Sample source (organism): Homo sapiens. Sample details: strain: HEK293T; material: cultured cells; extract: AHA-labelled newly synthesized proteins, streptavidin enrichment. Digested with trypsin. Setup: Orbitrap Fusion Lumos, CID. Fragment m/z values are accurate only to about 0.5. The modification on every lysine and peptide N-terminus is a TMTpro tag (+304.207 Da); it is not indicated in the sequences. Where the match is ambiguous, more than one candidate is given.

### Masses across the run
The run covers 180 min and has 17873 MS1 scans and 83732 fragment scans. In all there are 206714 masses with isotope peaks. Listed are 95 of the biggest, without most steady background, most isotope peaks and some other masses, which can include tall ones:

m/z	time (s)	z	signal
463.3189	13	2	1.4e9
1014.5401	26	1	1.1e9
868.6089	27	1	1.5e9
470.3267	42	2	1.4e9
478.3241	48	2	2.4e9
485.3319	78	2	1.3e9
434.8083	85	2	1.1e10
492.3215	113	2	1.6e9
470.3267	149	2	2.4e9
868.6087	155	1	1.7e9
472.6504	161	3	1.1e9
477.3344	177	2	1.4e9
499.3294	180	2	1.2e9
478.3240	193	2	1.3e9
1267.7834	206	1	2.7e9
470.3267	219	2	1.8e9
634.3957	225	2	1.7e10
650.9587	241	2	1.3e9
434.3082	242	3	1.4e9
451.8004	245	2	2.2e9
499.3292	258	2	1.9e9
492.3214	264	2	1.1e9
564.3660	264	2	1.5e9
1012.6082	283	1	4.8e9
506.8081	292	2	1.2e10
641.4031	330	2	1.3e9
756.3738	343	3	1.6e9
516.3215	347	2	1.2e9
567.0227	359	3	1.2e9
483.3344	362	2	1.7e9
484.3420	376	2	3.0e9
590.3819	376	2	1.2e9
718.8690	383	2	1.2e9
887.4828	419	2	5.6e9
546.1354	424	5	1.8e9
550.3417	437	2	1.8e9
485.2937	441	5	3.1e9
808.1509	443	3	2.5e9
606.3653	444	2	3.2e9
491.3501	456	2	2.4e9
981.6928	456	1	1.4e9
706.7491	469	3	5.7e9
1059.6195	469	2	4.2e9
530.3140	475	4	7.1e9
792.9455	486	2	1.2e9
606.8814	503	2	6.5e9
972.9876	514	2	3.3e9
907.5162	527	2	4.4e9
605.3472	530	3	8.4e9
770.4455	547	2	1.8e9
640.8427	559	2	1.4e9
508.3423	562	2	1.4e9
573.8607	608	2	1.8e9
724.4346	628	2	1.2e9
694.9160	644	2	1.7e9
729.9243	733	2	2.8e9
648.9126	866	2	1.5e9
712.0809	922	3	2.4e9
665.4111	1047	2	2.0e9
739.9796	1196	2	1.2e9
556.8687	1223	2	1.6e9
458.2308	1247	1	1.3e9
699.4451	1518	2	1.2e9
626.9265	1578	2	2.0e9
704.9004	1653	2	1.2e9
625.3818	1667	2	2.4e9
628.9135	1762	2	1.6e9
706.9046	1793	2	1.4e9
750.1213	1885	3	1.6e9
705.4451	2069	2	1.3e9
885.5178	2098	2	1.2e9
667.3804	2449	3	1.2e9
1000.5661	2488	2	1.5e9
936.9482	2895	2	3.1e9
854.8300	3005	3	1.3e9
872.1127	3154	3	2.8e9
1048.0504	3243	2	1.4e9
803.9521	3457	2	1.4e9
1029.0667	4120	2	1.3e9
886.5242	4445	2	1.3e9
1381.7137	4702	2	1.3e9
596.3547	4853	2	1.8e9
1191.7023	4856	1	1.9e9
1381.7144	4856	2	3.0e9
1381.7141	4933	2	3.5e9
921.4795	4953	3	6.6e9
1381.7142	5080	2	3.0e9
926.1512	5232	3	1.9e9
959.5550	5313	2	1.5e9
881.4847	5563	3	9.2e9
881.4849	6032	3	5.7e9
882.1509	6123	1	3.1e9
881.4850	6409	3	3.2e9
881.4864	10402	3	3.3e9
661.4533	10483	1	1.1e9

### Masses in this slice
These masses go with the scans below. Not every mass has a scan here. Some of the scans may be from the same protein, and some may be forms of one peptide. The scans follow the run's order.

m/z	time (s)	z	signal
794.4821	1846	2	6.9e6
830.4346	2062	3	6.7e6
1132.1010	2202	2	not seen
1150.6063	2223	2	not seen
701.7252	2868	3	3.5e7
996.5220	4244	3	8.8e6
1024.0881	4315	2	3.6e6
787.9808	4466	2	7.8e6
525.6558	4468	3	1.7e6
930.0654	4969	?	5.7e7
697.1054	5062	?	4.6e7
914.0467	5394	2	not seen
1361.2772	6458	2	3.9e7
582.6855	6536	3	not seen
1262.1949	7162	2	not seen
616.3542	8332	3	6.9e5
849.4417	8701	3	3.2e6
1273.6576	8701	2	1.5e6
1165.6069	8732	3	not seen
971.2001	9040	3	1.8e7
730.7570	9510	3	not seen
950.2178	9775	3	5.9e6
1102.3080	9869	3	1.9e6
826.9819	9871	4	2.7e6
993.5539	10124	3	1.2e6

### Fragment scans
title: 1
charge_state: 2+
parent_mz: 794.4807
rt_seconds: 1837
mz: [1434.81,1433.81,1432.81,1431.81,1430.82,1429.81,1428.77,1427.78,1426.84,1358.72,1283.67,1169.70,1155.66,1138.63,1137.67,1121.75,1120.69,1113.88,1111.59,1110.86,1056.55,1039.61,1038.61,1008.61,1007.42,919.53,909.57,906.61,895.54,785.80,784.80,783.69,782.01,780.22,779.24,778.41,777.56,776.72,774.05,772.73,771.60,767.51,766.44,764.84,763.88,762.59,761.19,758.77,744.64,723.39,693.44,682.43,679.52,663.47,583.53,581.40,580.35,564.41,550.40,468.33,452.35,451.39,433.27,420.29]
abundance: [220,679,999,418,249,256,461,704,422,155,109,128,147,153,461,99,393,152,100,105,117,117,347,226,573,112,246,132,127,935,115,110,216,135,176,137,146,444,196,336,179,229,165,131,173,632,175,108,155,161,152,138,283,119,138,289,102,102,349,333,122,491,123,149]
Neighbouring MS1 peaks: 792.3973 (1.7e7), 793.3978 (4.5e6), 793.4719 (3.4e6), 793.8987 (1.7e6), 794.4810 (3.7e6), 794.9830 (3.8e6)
Leading candidate: YITNLEVK
Match confidence: 0.95
Fragment assignments: 433.27 = y1-H2O, 451.39 = y1, 452.35 = y1 iso1, 468.33 = b1, 550.40 = y2, 581.40 = b2, 679.52 = y3, 682.43 = b3, 785.80 = precursor-H2O^2+, 906.61 = y5, 909.57 = b5, 1038.61 = b6, 1039.61 = b6 iso1, 1120.69 = y7, 1121.75 = y7 iso1, 1137.67 = b7, 1138.63 = b7 iso1

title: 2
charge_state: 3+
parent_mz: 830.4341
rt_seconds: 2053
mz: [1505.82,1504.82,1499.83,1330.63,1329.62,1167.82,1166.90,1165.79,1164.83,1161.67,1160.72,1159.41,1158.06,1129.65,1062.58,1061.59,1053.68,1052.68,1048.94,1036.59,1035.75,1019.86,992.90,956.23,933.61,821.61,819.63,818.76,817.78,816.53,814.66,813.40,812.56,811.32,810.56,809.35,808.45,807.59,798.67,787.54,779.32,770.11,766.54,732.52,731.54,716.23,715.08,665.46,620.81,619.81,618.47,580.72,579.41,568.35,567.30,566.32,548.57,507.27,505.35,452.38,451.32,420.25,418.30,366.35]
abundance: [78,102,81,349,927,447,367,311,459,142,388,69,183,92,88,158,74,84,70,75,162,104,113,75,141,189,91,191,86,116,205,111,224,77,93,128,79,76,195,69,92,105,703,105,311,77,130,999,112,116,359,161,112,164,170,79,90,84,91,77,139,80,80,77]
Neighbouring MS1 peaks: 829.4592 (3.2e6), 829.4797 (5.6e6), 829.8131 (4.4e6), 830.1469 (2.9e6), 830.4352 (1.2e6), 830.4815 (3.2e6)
Leading candidate: SIIISDQVPSDQDAHQYLR
Match confidence: 0.99
Fragment assignments: 366.35 = b4^2+, 451.32 = y3, 505.35 = b2, 579.41 = y4, 618.47 = b3, 665.46 = y11^2+, 715.08 = y12^2+, 731.54 = b4, 732.52 = b4 iso1, 770.11 = y13-H2O^2+, 779.32 = y13^2+, 787.54 = y6, 933.61 = b6, 956.23 = b15^2+, 992.90 = y17^2+, 1061.59 = b7, 1062.58 = b7 iso1, 1158.06 = b18^2+, 1160.72 = b8, 1161.67 = b8 iso1, 1329.62 = y11, 1330.63 = y11 iso1

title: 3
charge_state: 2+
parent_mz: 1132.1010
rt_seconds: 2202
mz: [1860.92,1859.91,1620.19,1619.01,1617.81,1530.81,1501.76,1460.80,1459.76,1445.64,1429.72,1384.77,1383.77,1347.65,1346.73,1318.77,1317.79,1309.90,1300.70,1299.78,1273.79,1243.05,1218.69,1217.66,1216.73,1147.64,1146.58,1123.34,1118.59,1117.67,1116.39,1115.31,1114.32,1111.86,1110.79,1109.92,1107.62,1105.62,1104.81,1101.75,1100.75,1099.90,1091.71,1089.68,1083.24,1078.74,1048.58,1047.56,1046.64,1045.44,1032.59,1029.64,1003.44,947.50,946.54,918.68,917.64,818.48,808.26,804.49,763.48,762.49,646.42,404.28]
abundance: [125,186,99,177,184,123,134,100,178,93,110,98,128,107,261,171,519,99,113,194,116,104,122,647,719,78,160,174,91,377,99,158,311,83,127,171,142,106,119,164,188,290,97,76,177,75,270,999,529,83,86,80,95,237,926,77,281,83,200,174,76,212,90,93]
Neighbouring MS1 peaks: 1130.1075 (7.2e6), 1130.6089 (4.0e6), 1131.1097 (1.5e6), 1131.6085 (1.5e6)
Leading candidate: VNQSALEAVTPSPSFQQR
Match confidence: 0.99
Fragment assignments: 404.28 = b1, 646.42 = b3, 762.49 = y6, 763.48 = y6 iso1, 804.49 = b5, 917.64 = b6, 918.68 = b6 iso1, 946.54 = y8, 947.50 = y8 iso1, 1029.64 = b7-NH3, 1046.64 = b7, 1047.56 = y9, 1048.58 = y9 iso1, 1089.68 = a8, 1117.67 = b8, 1118.59 = b8 iso1, 1123.34 = precursor-H2O^2+, 1146.58 = y10, 1147.64 = y10 iso1, 1216.73 = b9, 1217.66 = y11, 1218.69 = y11 iso1, 1299.78 = b10-H2O, 1300.70 = b10-H2O iso1, 1317.79 = b10, 1318.77 = b10 iso1, 1346.73 = y12, 1347.65 = y12 iso1, 1459.76 = y13, 1460.80 = y13 iso1, 1501.76 = b12, 1530.81 = y14, 1617.81 = y15, 1859.91 = y17, 1860.92 = y17 iso1

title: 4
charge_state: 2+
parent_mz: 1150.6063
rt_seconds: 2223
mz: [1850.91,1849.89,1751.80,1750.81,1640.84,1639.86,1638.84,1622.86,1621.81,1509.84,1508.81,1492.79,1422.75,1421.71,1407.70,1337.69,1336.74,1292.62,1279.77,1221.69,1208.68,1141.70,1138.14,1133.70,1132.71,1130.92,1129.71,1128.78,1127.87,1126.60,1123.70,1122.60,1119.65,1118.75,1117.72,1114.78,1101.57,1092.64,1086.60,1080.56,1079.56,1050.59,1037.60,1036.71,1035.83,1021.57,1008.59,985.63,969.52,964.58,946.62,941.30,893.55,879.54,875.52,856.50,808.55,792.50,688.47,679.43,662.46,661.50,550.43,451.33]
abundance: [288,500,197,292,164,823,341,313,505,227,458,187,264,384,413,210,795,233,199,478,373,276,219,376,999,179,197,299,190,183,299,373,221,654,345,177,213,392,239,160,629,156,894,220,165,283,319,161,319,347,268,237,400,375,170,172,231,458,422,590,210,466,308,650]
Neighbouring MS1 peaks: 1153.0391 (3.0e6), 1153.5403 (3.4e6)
Leading candidate: SASELTAGAEAEAEEVK
Match confidence: 0.99
Fragment assignments: 451.33 = y1, 550.43 = y2, 679.43 = y3 or b4, 792.50 = b5, 808.55 = y4, 875.52 = b6-H2O, 879.54 = y5, 893.55 = b6, 946.62 = b7-H2O, 964.58 = b7, 1008.59 = y6, 1021.57 = b8, 1079.56 = y7, 1080.56 = y7 iso1, 1092.64 = b9, 1141.70 = precursor-H2O^2+, 1208.68 = y8, 1221.69 = b10, 1279.77 = y9, 1292.62 = b11, 1336.74 = y10, 1337.69 = y10 iso1, 1407.70 = y11, 1421.71 = b12, 1422.75 = b12 iso1, 1492.79 = b13, 1508.81 = y12, 1509.84 = y12 iso1, 1621.81 = y13 or b14, 1750.81 = b15, 1751.80 = b15 iso1, 1849.89 = b16, 1850.91 = b16 iso1

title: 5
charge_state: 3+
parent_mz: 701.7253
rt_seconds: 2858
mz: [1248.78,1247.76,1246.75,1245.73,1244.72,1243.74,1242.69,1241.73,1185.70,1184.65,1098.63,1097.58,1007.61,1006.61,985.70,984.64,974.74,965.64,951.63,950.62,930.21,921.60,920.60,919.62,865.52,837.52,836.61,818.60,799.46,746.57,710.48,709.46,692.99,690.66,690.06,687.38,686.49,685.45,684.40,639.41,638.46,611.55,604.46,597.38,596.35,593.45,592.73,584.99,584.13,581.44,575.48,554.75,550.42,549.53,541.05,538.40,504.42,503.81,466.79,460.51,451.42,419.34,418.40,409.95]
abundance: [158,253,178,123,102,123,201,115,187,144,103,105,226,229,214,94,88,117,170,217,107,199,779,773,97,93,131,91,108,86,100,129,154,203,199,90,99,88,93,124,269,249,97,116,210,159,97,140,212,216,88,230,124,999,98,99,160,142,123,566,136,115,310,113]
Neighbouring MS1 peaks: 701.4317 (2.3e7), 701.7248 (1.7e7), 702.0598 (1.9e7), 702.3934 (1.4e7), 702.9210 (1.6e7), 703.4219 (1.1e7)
Leading candidate: LYGPTNFSPIINHVAR
Match confidence: 0.99
Fragment assignments: 418.40 = b1, 419.34 = b1 iso1, 460.51 = y8^2+, 503.81 = y9^2+, 549.53 = b7^2+, 581.44 = b2, 596.35 = y5, 638.46 = b3, 639.41 = b3 iso1, 709.46 = y6, 836.61 = b5, 919.62 = y8, 920.60 = b14-H2O^2+, 950.62 = b6, 1006.61 = y9, 1097.58 = b7, 1184.65 = b8

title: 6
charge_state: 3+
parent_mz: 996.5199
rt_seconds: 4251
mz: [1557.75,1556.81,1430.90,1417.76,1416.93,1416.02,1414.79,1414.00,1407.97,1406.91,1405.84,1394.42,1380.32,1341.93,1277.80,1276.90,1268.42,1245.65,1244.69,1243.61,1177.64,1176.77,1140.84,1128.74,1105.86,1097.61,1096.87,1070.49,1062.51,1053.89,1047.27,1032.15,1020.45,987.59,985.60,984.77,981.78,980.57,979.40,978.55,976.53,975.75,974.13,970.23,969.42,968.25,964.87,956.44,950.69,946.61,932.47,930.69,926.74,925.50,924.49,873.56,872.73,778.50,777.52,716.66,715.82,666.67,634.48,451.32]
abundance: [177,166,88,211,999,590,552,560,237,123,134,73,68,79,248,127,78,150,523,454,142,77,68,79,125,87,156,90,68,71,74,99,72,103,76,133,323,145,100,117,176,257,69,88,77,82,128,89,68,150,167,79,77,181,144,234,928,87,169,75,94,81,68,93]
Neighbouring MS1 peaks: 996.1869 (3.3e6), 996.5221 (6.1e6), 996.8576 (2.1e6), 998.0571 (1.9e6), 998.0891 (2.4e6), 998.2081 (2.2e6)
Leading candidate: ETVSQ[Deamidated]RPGATVPTDFATFPSSAFLR
Match confidence: 0.85
Not ruled out: none of these (prob. 0.15)
Fragment assignments: 634.48 = b3, 777.52 = y7, 778.50 = y7 iso1, 872.73 = b14^2+, 924.49 = y8, 946.61 = b15^2+, 978.55 = a6, 981.78 = b16^2+, 1177.64 = y22^2+, 1243.61 = y11, 1341.93 = b23-H2O^2+, 1556.81 = y14, 1557.75 = y14 iso1

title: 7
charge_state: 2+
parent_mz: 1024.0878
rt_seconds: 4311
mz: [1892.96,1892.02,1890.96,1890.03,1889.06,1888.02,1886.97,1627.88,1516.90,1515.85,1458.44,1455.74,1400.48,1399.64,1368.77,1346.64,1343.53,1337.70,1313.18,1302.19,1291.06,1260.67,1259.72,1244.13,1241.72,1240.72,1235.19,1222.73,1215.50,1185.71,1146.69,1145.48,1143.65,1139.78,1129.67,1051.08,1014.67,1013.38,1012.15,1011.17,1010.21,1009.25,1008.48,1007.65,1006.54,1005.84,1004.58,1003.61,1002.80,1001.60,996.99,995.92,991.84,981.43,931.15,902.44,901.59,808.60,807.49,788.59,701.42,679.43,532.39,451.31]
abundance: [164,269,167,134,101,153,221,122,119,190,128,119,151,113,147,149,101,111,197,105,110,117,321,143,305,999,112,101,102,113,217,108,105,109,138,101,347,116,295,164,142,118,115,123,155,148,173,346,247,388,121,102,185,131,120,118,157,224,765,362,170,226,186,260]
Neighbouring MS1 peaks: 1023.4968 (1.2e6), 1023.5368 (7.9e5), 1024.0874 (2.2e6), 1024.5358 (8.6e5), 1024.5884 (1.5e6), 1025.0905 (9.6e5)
Leading candidate: GGIFQPELLSSYK
Match confidence: 0.99
Fragment assignments: 451.31 = y1, 532.39 = b3, 679.43 = b4, 701.42 = y3, 788.59 = y4, 807.49 = b5, 808.60 = b5 iso1, 901.59 = y5, 1014.67 = y6, 1129.67 = b8-NH3, 1143.65 = y7, 1146.69 = b8, 1222.73 = y8-H2O, 1240.72 = y8, 1241.72 = y8 iso1, 1259.72 = b9, 1260.67 = b9 iso1, 1346.64 = b10, 1368.77 = y9, 1515.85 = y10, 1516.90 = y10 iso1

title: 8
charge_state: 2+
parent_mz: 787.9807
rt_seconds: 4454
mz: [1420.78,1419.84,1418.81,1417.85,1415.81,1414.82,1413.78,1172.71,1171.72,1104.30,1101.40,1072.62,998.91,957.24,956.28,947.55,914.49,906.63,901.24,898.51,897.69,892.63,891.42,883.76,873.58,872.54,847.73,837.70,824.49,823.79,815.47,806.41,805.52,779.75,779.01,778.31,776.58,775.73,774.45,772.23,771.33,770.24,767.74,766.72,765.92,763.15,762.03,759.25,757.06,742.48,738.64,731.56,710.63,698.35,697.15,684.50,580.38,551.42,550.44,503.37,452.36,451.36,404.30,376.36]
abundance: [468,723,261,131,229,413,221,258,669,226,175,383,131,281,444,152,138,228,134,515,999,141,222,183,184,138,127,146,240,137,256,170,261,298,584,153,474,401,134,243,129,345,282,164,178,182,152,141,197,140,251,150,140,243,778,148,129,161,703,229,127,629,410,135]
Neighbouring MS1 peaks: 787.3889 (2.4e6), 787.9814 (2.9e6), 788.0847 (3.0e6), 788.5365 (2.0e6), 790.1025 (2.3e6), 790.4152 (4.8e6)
Leading candidate: VVSLSTPIIWR
Match confidence: 0.98
Fragment assignments: 376.36 = a1, 404.30 = b1, 503.37 = b2, 684.50 = y5, 779.01 = precursor-H2O^2+, 872.54 = y7, 873.58 = b6-H2O, 891.42 = b6, 1072.62 = y9, 1171.72 = y10, 1172.71 = y10 iso1

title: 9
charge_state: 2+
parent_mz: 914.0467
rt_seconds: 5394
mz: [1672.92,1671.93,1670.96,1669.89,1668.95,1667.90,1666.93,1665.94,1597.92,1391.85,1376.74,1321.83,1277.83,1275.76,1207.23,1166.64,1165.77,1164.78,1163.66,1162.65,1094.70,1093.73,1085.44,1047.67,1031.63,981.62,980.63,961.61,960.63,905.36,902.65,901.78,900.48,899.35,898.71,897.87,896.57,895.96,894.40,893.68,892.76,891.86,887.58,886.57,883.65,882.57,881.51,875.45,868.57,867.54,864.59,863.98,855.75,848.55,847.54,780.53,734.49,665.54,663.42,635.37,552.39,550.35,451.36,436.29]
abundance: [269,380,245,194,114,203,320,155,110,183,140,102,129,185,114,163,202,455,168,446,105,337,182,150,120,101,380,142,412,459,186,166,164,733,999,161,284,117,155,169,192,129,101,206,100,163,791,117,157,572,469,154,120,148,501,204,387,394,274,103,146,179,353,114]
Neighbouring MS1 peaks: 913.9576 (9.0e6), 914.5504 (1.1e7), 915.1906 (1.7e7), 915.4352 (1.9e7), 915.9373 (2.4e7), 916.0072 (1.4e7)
Leading candidate: MNIALLSDLTK
Match confidence: 0.99
Fragment assignments: 436.29 = b1, 451.36 = y1, 550.35 = b2, 552.39 = y2, 635.37 = a3, 663.42 = b3, 665.54 = y3, 734.49 = b4, 780.53 = y4, 847.54 = b5, 848.55 = b5 iso1, 867.54 = y5, 868.57 = y5 iso1, 905.36 = precursor-H2O^2+, 960.63 = b6, 961.61 = b6 iso1, 980.63 = y6, 981.62 = y6 iso1, 1047.67 = b7, 1093.73 = y7, 1094.70 = y7 iso1, 1162.65 = b8, 1163.66 = b8 iso1, 1164.78 = y8, 1165.77 = y8 iso1, 1275.76 = b9, 1277.83 = y9, 1376.74 = b10, 1391.85 = y10

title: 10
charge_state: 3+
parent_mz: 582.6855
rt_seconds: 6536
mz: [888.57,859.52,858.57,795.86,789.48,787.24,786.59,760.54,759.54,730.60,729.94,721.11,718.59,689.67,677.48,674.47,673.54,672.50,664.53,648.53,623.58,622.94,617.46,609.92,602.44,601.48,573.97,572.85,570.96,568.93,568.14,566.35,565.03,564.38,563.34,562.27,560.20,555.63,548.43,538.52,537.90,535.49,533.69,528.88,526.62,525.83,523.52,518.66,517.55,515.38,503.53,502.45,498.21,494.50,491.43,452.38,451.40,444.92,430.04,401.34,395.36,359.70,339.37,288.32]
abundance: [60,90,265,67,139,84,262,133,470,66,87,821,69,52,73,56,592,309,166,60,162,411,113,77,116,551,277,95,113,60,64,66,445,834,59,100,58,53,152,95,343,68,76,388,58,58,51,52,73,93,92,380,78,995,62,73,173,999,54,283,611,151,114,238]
Leading candidate: ADVQAVVSAVTLLR
Match confidence: 0.99
Fragment assignments: 288.32 = y2, 401.34 = y3, 430.04 = y8^2+, 491.43 = b2, 494.50 = b7^2+, 502.45 = y4, 503.53 = y4 iso1, 528.88 = b8-H2O^2+, 537.90 = b8^2+, 564.38 = b9-H2O^2+, 601.48 = y5, 602.44 = y5 iso1, 622.94 = b10^2+, 664.53 = b11-H2O^2+, 672.50 = y6, 673.54 = b11^2+, 718.59 = b4, 721.11 = b12-H2O^2+, 729.94 = b12^2+, 759.54 = y7, 760.54 = y7 iso1, 786.59 = b13^2+, 789.48 = b5, 858.57 = y8, 859.52 = y8 iso1, 888.57 = b6

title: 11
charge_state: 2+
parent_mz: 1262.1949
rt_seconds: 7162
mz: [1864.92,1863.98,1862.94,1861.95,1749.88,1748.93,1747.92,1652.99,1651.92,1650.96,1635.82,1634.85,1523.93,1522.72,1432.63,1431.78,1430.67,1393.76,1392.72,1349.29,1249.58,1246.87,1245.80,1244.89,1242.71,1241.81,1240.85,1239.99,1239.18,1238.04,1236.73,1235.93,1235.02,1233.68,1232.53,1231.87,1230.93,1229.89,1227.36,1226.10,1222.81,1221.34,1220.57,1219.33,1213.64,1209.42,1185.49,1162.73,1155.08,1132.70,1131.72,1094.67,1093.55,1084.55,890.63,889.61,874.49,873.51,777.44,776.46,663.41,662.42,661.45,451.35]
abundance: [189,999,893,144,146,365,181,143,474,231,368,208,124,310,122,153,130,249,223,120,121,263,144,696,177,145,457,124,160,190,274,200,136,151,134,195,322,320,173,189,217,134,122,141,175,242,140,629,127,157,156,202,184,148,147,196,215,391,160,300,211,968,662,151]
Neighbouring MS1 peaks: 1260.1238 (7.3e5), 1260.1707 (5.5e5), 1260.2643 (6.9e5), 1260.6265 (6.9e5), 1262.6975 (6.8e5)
Leading candidate: IQDPDGYWIEILNPNK
Match confidence: 0.99
Fragment assignments: 451.35 = y1, 661.45 = b3, 662.42 = y3, 663.41 = y3 iso1, 776.46 = y4, 777.44 = y4 iso1, 873.51 = b5, 874.49 = b5 iso1, 889.61 = y5, 1093.55 = b7, 1131.72 = y7, 1244.89 = y8, 1245.80 = y8 iso1, 1392.72 = b9, 1634.85 = b11, 1650.96 = y11, 1747.92 = b12, 1748.93 = y12-NH3, 1749.88 = y12-NH3 iso1, 1861.95 = b13, 1862.94 = y13, 1863.98 = y13 iso1

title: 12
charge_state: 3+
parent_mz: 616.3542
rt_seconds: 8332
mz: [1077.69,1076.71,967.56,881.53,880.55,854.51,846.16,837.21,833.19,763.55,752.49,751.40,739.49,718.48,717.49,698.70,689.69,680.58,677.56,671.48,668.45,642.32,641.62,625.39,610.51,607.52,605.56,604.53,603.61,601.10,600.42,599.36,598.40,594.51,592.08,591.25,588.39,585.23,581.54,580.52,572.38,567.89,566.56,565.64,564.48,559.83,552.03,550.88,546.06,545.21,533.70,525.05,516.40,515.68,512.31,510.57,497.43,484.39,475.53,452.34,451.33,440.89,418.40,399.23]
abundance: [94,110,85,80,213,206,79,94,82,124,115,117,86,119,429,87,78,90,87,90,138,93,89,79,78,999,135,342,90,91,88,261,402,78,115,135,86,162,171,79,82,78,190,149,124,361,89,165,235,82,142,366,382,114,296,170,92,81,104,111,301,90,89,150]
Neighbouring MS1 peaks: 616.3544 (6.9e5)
Leading candidate: LWIYIDNILHSR
Match confidence: 0.99
Fragment assignments: 399.23 = y3, 418.40 = b1, 484.39 = y8^2+, 512.31 = y4, 604.53 = b2, 605.56 = b2 iso1, 610.51 = precursor-H2O^3+, 625.39 = y5, 668.45 = b8^2+, 717.49 = b3, 718.48 = b3 iso1, 739.49 = y6, 837.21 = b11^2+, 854.51 = y7, 880.55 = b4, 881.53 = b4 iso1, 967.56 = y8

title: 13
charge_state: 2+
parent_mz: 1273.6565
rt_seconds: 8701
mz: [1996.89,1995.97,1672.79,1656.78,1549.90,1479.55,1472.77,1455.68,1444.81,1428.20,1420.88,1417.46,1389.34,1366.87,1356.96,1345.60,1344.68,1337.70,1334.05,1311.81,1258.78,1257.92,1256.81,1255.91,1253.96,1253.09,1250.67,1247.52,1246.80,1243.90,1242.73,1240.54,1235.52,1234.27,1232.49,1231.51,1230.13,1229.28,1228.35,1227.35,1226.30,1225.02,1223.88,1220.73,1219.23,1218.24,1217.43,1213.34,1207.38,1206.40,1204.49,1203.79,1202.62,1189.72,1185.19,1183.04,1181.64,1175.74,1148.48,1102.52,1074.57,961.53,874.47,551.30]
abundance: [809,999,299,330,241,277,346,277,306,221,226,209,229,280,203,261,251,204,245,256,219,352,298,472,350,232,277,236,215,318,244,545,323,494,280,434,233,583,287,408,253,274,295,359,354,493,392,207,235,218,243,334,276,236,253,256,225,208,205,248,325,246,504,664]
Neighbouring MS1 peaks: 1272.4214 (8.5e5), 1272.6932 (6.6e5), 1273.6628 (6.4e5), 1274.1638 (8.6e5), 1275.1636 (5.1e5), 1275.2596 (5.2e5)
Leading candidate: MDPLEAIQLELDTVNAQADR
Match confidence: 0.90
Fragment assignments: 551.30 = b2, 874.47 = y8, 961.53 = b6, 1074.57 = b7, 1102.52 = y10, 1202.62 = b8, 1231.51 = y11, 1232.49 = y11 iso1, 1344.68 = y12, 1345.60 = y12 iso1, 1444.81 = b10, 1455.68 = y13-NH3, 1472.77 = y13, 1656.78 = y15, 1672.79 = b12, 1995.97 = y18, 1996.89 = y18 iso1

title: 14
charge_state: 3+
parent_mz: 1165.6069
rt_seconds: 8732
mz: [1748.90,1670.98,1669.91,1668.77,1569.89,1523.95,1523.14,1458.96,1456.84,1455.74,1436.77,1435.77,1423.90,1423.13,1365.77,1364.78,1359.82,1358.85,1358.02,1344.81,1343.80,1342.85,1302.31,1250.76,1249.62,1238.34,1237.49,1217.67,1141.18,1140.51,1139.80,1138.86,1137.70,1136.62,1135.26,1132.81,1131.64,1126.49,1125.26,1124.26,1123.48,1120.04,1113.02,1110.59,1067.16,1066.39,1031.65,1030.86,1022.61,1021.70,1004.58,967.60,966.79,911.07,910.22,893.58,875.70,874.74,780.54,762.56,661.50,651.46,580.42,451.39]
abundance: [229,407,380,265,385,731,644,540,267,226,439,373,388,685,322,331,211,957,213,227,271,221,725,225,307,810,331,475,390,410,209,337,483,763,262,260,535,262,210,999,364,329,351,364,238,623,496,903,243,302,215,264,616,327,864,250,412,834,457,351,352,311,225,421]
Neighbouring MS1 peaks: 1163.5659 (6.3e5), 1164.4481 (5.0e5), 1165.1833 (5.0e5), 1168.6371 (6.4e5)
Leading candidate: EKEFEETMDALQADIDQLEAEK
Match confidence: 0.99
Fragment assignments: 451.39 = y1, 580.42 = y2, 651.46 = y3, 780.54 = y4, 874.74 = y13^2+ or b9^2+, 893.58 = y5, 910.22 = b10^2+, 966.79 = b11^2+, 1004.58 = y6-NH3, 1021.70 = y6, 1022.61 = y6 iso1, 1030.86 = b12^2+, 1066.39 = b13^2+, 1113.02 = y17^2+, 1123.48 = b14^2+, 1136.62 = y7, 1137.70 = y7 iso1, 1237.49 = b16^2+, 1249.62 = y8, 1358.02 = b18^2+, 1364.78 = y9, 1365.77 = y9 iso1, 1423.13 = b19^2+, 1435.77 = y10, 1523.14 = b21^2+

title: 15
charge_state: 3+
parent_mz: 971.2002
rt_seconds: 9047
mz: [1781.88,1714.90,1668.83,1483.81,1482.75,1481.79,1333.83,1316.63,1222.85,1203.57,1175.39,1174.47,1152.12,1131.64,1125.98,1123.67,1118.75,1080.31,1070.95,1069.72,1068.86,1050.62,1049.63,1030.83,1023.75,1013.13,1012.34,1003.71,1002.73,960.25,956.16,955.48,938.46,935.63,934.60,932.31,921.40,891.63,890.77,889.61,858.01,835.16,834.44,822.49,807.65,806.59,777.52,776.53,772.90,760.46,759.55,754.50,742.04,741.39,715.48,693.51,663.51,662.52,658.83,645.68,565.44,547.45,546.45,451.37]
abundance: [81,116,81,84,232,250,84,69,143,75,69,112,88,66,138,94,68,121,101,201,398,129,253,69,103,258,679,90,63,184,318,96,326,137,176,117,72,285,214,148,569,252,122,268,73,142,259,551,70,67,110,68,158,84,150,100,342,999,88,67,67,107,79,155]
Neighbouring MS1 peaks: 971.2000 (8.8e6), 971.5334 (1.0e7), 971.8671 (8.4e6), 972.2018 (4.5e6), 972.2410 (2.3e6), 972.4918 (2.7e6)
Against scan 11, the neutral mass is about 388.20 Da heavier. Recurring here: scan 11's y1, y3, y4, y5 and y7. Shifted by that mass: scan 11's b3 to 1049.63 (b7 here), b7 to 1481.79 (b11 here).
Leading candidate: GLAFIQDPDGYWIEILNPNK
Match confidence: 0.99
Fragment assignments: 451.37 = y1, 546.45 = b3, 547.45 = y2-H2O, 565.44 = y2, 662.52 = y3, 663.51 = y3 iso1, 693.51 = b4, 741.39 = b11^2+, 759.55 = y4-NH3, 760.46 = y4-NH3 iso1, 776.53 = y4, 777.52 = y4 iso1, 806.59 = b5, 807.65 = b5 iso1, 834.44 = b12^2+, 889.61 = y5, 932.31 = y13^2+, 934.60 = b6, 955.48 = b14^2+, 1002.73 = y6, 1012.34 = b15^2+, 1049.63 = b7, 1050.62 = b7 iso1, 1068.86 = b16^2+, 1118.75 = a8, 1125.98 = b17^2+, 1131.64 = y7, 1481.79 = b11, 1482.75 = b11 iso1

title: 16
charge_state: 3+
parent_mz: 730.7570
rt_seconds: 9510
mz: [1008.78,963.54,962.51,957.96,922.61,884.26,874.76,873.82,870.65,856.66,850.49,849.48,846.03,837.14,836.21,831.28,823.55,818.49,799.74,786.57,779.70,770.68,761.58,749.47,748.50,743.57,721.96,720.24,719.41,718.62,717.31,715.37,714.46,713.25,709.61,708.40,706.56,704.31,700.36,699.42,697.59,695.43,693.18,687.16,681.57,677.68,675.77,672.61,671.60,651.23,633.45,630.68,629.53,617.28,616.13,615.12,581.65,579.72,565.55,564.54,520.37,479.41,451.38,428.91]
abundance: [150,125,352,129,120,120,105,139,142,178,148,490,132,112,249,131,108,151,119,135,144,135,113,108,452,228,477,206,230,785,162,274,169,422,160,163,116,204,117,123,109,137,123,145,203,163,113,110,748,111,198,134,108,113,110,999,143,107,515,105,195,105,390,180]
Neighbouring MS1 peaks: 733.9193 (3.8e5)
Leading candidate: VLLIITDGVITDLDETR
Match confidence: 0.99
Fragment assignments: 520.37 = y4, 565.55 = b8^2+, 615.12 = b9^2+, 617.28 = y11^2+, 633.45 = y5, 671.60 = b10^2+, 713.25 = b11-H2O^2+, 721.96 = b11^2+, 743.57 = b4, 748.50 = y6, 749.47 = y6 iso1, 779.70 = b12^2+, 836.21 = b13^2+, 849.48 = y7, 850.49 = y7 iso1, 856.66 = b5, 962.51 = y8, 963.54 = y8 iso1, 1008.78 = b16^2+

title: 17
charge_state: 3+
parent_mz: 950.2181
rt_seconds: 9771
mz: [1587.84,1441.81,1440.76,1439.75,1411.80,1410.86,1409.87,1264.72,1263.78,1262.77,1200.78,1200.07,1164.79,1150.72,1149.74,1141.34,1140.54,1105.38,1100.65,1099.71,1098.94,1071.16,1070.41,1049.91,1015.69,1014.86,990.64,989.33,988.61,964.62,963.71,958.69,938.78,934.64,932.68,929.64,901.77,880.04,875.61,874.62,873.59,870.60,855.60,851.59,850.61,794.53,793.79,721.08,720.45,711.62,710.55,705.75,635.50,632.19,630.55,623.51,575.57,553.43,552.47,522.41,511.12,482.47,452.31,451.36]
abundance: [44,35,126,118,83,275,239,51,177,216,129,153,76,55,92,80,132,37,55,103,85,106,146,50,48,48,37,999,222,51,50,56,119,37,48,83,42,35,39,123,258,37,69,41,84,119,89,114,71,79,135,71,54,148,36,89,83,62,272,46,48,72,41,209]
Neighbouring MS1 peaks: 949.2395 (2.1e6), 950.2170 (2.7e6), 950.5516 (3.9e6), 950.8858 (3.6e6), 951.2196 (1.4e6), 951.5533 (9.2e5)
Leading candidate: VLLYGLGEIFPIENIYSATK
Match confidence: 0.99
Fragment assignments: 451.36 = y1, 452.31 = y1 iso1, 552.47 = y2, 553.43 = y2 iso1, 575.57 = b8^2+, 623.51 = y3, 630.55 = b3, 632.19 = b9^2+, 710.55 = y4, 711.62 = y4 iso1, 720.45 = y10^2+, 850.61 = b5, 851.59 = b5 iso1, 855.60 = y5-H2O, 873.59 = y5, 874.62 = y5 iso1, 934.64 = y14-H2O^2+, 963.71 = b6, 988.61 = b15^2+, 1070.41 = b16^2+, 1149.74 = b8, 1150.72 = b8 iso1, 1200.07 = b19^2+, 1262.77 = b9, 1263.78 = b9 iso1, 1409.87 = b10, 1439.75 = y10, 1440.76 = y10 iso1

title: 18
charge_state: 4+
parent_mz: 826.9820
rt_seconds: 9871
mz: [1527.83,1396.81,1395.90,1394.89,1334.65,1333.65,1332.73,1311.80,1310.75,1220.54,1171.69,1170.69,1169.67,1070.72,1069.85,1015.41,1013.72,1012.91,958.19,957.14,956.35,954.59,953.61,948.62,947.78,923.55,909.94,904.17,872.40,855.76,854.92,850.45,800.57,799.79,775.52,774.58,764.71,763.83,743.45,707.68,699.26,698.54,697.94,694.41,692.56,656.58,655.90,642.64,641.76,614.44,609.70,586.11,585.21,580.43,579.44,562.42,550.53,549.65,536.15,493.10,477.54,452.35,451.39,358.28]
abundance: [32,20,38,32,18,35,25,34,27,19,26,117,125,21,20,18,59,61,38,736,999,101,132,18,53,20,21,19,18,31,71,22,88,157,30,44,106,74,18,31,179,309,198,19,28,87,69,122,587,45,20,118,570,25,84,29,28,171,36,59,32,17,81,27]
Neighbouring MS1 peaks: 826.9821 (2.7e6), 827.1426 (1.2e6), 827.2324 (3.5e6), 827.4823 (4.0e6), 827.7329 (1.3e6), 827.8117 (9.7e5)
Leading candidate: ELVQPLLALLPDTPGPEPELWLQK
Match confidence: 0.90
Fragment assignments: 451.39 = y1, 452.35 = y1 iso1, 549.65 = b7^2+, 562.42 = y2-NH3, 579.44 = y2, 580.43 = y2 iso1, 585.21 = b8^2+, 641.76 = b9^2+, 692.56 = y3, 697.94 = b10^2+, 774.58 = b4, 799.79 = y11^2+, 956.35 = y14^2+, 1394.89 = b10

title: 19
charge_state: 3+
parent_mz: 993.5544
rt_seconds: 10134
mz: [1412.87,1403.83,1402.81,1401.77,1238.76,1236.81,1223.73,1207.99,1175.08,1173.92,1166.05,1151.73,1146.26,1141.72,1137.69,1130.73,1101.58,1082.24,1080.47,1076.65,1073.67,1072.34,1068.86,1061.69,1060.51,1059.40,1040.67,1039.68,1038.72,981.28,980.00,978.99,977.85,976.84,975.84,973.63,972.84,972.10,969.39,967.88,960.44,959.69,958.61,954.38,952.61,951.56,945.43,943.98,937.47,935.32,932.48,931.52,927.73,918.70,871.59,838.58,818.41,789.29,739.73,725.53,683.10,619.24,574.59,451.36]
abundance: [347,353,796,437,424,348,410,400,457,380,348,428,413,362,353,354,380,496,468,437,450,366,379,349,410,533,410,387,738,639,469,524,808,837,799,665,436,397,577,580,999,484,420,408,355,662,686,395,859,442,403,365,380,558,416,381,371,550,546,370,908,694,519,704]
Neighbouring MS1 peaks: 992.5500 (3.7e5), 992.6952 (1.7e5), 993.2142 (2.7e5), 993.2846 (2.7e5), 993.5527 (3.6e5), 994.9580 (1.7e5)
Leading candidate: GAAGEQLSFAAGLVYSLSLLQATLHR selected as M+1
Match confidence: 0.90
Fragment assignments: 725.53 = y6, 739.73 = b13^2+, 789.29 = b14^2+, 818.41 = b6, 838.58 = y7, 871.59 = y16^2+, 931.52 = b7, 951.56 = y8, 952.61 = y8 iso1, 1038.72 = y9, 1039.68 = y9 iso1, 1080.47 = y20^2+, 1151.73 = y10, 1238.76 = y11, 1401.77 = y12

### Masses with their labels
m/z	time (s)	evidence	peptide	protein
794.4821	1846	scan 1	YITNLEVK	TSPYL1 (or a close relative)
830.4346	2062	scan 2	SIIISDQVPSDQDAHQYLR	TSPYL1
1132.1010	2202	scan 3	VNQSALEAVTPSPSFQQR	APPL1
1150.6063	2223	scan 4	SASELTAGAEAEAEEVK	TSPYL1
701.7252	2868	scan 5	LYGPTNFSPIINHVAR	CPNE3
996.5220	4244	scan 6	ETVSQ[Deamidated]RPGATVPTDFATFPSSAFLR	DCTN1
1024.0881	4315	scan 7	GGIFQPELLSSYK	URB2
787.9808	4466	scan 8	VVSLSTPIIWR	TSPYL1
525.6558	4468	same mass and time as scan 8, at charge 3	VVSLSTPIIWR	TSPYL1
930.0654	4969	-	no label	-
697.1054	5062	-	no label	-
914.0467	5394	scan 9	MNIALLSDLTK	PRDX3
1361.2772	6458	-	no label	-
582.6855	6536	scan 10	ADVQAVVSAVTLLR	URB2
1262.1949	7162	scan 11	IQDPDGYWIEILNPNK	GLO1
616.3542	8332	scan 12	LWIYIDNILHSR	URB2
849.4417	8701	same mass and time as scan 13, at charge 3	MDPLEAIQLELDTVNAQADR	TSPYL1
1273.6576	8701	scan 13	MDPLEAIQLELDTVNAQADR	TSPYL1
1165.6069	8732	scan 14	EKEFEETMDALQADIDQLEAEK	DCTN1
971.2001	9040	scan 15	GLAFIQDPDGYWIEILNPNK	GLO1
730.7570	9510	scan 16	VLLIITDGVITDLDETR	CPNE3
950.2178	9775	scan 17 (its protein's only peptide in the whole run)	VLLYGLGEIFPIENIYSATK	EYA3 (rests on one peptide)
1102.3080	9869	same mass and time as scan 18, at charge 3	ELVQPLLALLPDTPGPEPELWLQK	URB2
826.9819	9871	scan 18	ELVQPLLALLPDTPGPEPELWLQK	URB2
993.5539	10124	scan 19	GAAGEQLSFAAGLVYSLSLLQATLHR selected as M+1	DCTN1

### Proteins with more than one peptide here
- Scans 1, 2, 4, 8 and 13: 5 peptides of Testis-specific Y-encoded-like protein 1 (TSPYL1, Q9H0U9). These scans cover residues 17-35, 140-156, 229-248, 303-310 and 348-358 of its 437 residues. 1 of the peptides could also come from a close relative.
- Scans 5 and 16: 2 peptides of Copine-3 (CPNE3, O75131). These scans cover residues 391-406 and 422-438 of its 537 residues.
- Scans 6, 14 and 19: 3 peptides of Dynactin subunit 1 (DCTN1, Q14203). These scans cover residues 644-669, 1009-1030 and 1209-1233 of its 1278 residues.
- Scans 7, 10, 12 and 18: 4 peptides of Unhealthy ribosome biogenesis protein 2 homolog (URB2, Q14146). These scans cover residues 70-81, 243-255, 578-601 and 1262-1275 of its 1524 residues.
- Scans 11 and 15: 2 peptides of Lactoylglutathione lyase (GLO1, Q04760). These scans cover residues 160-179 of its 184 residues.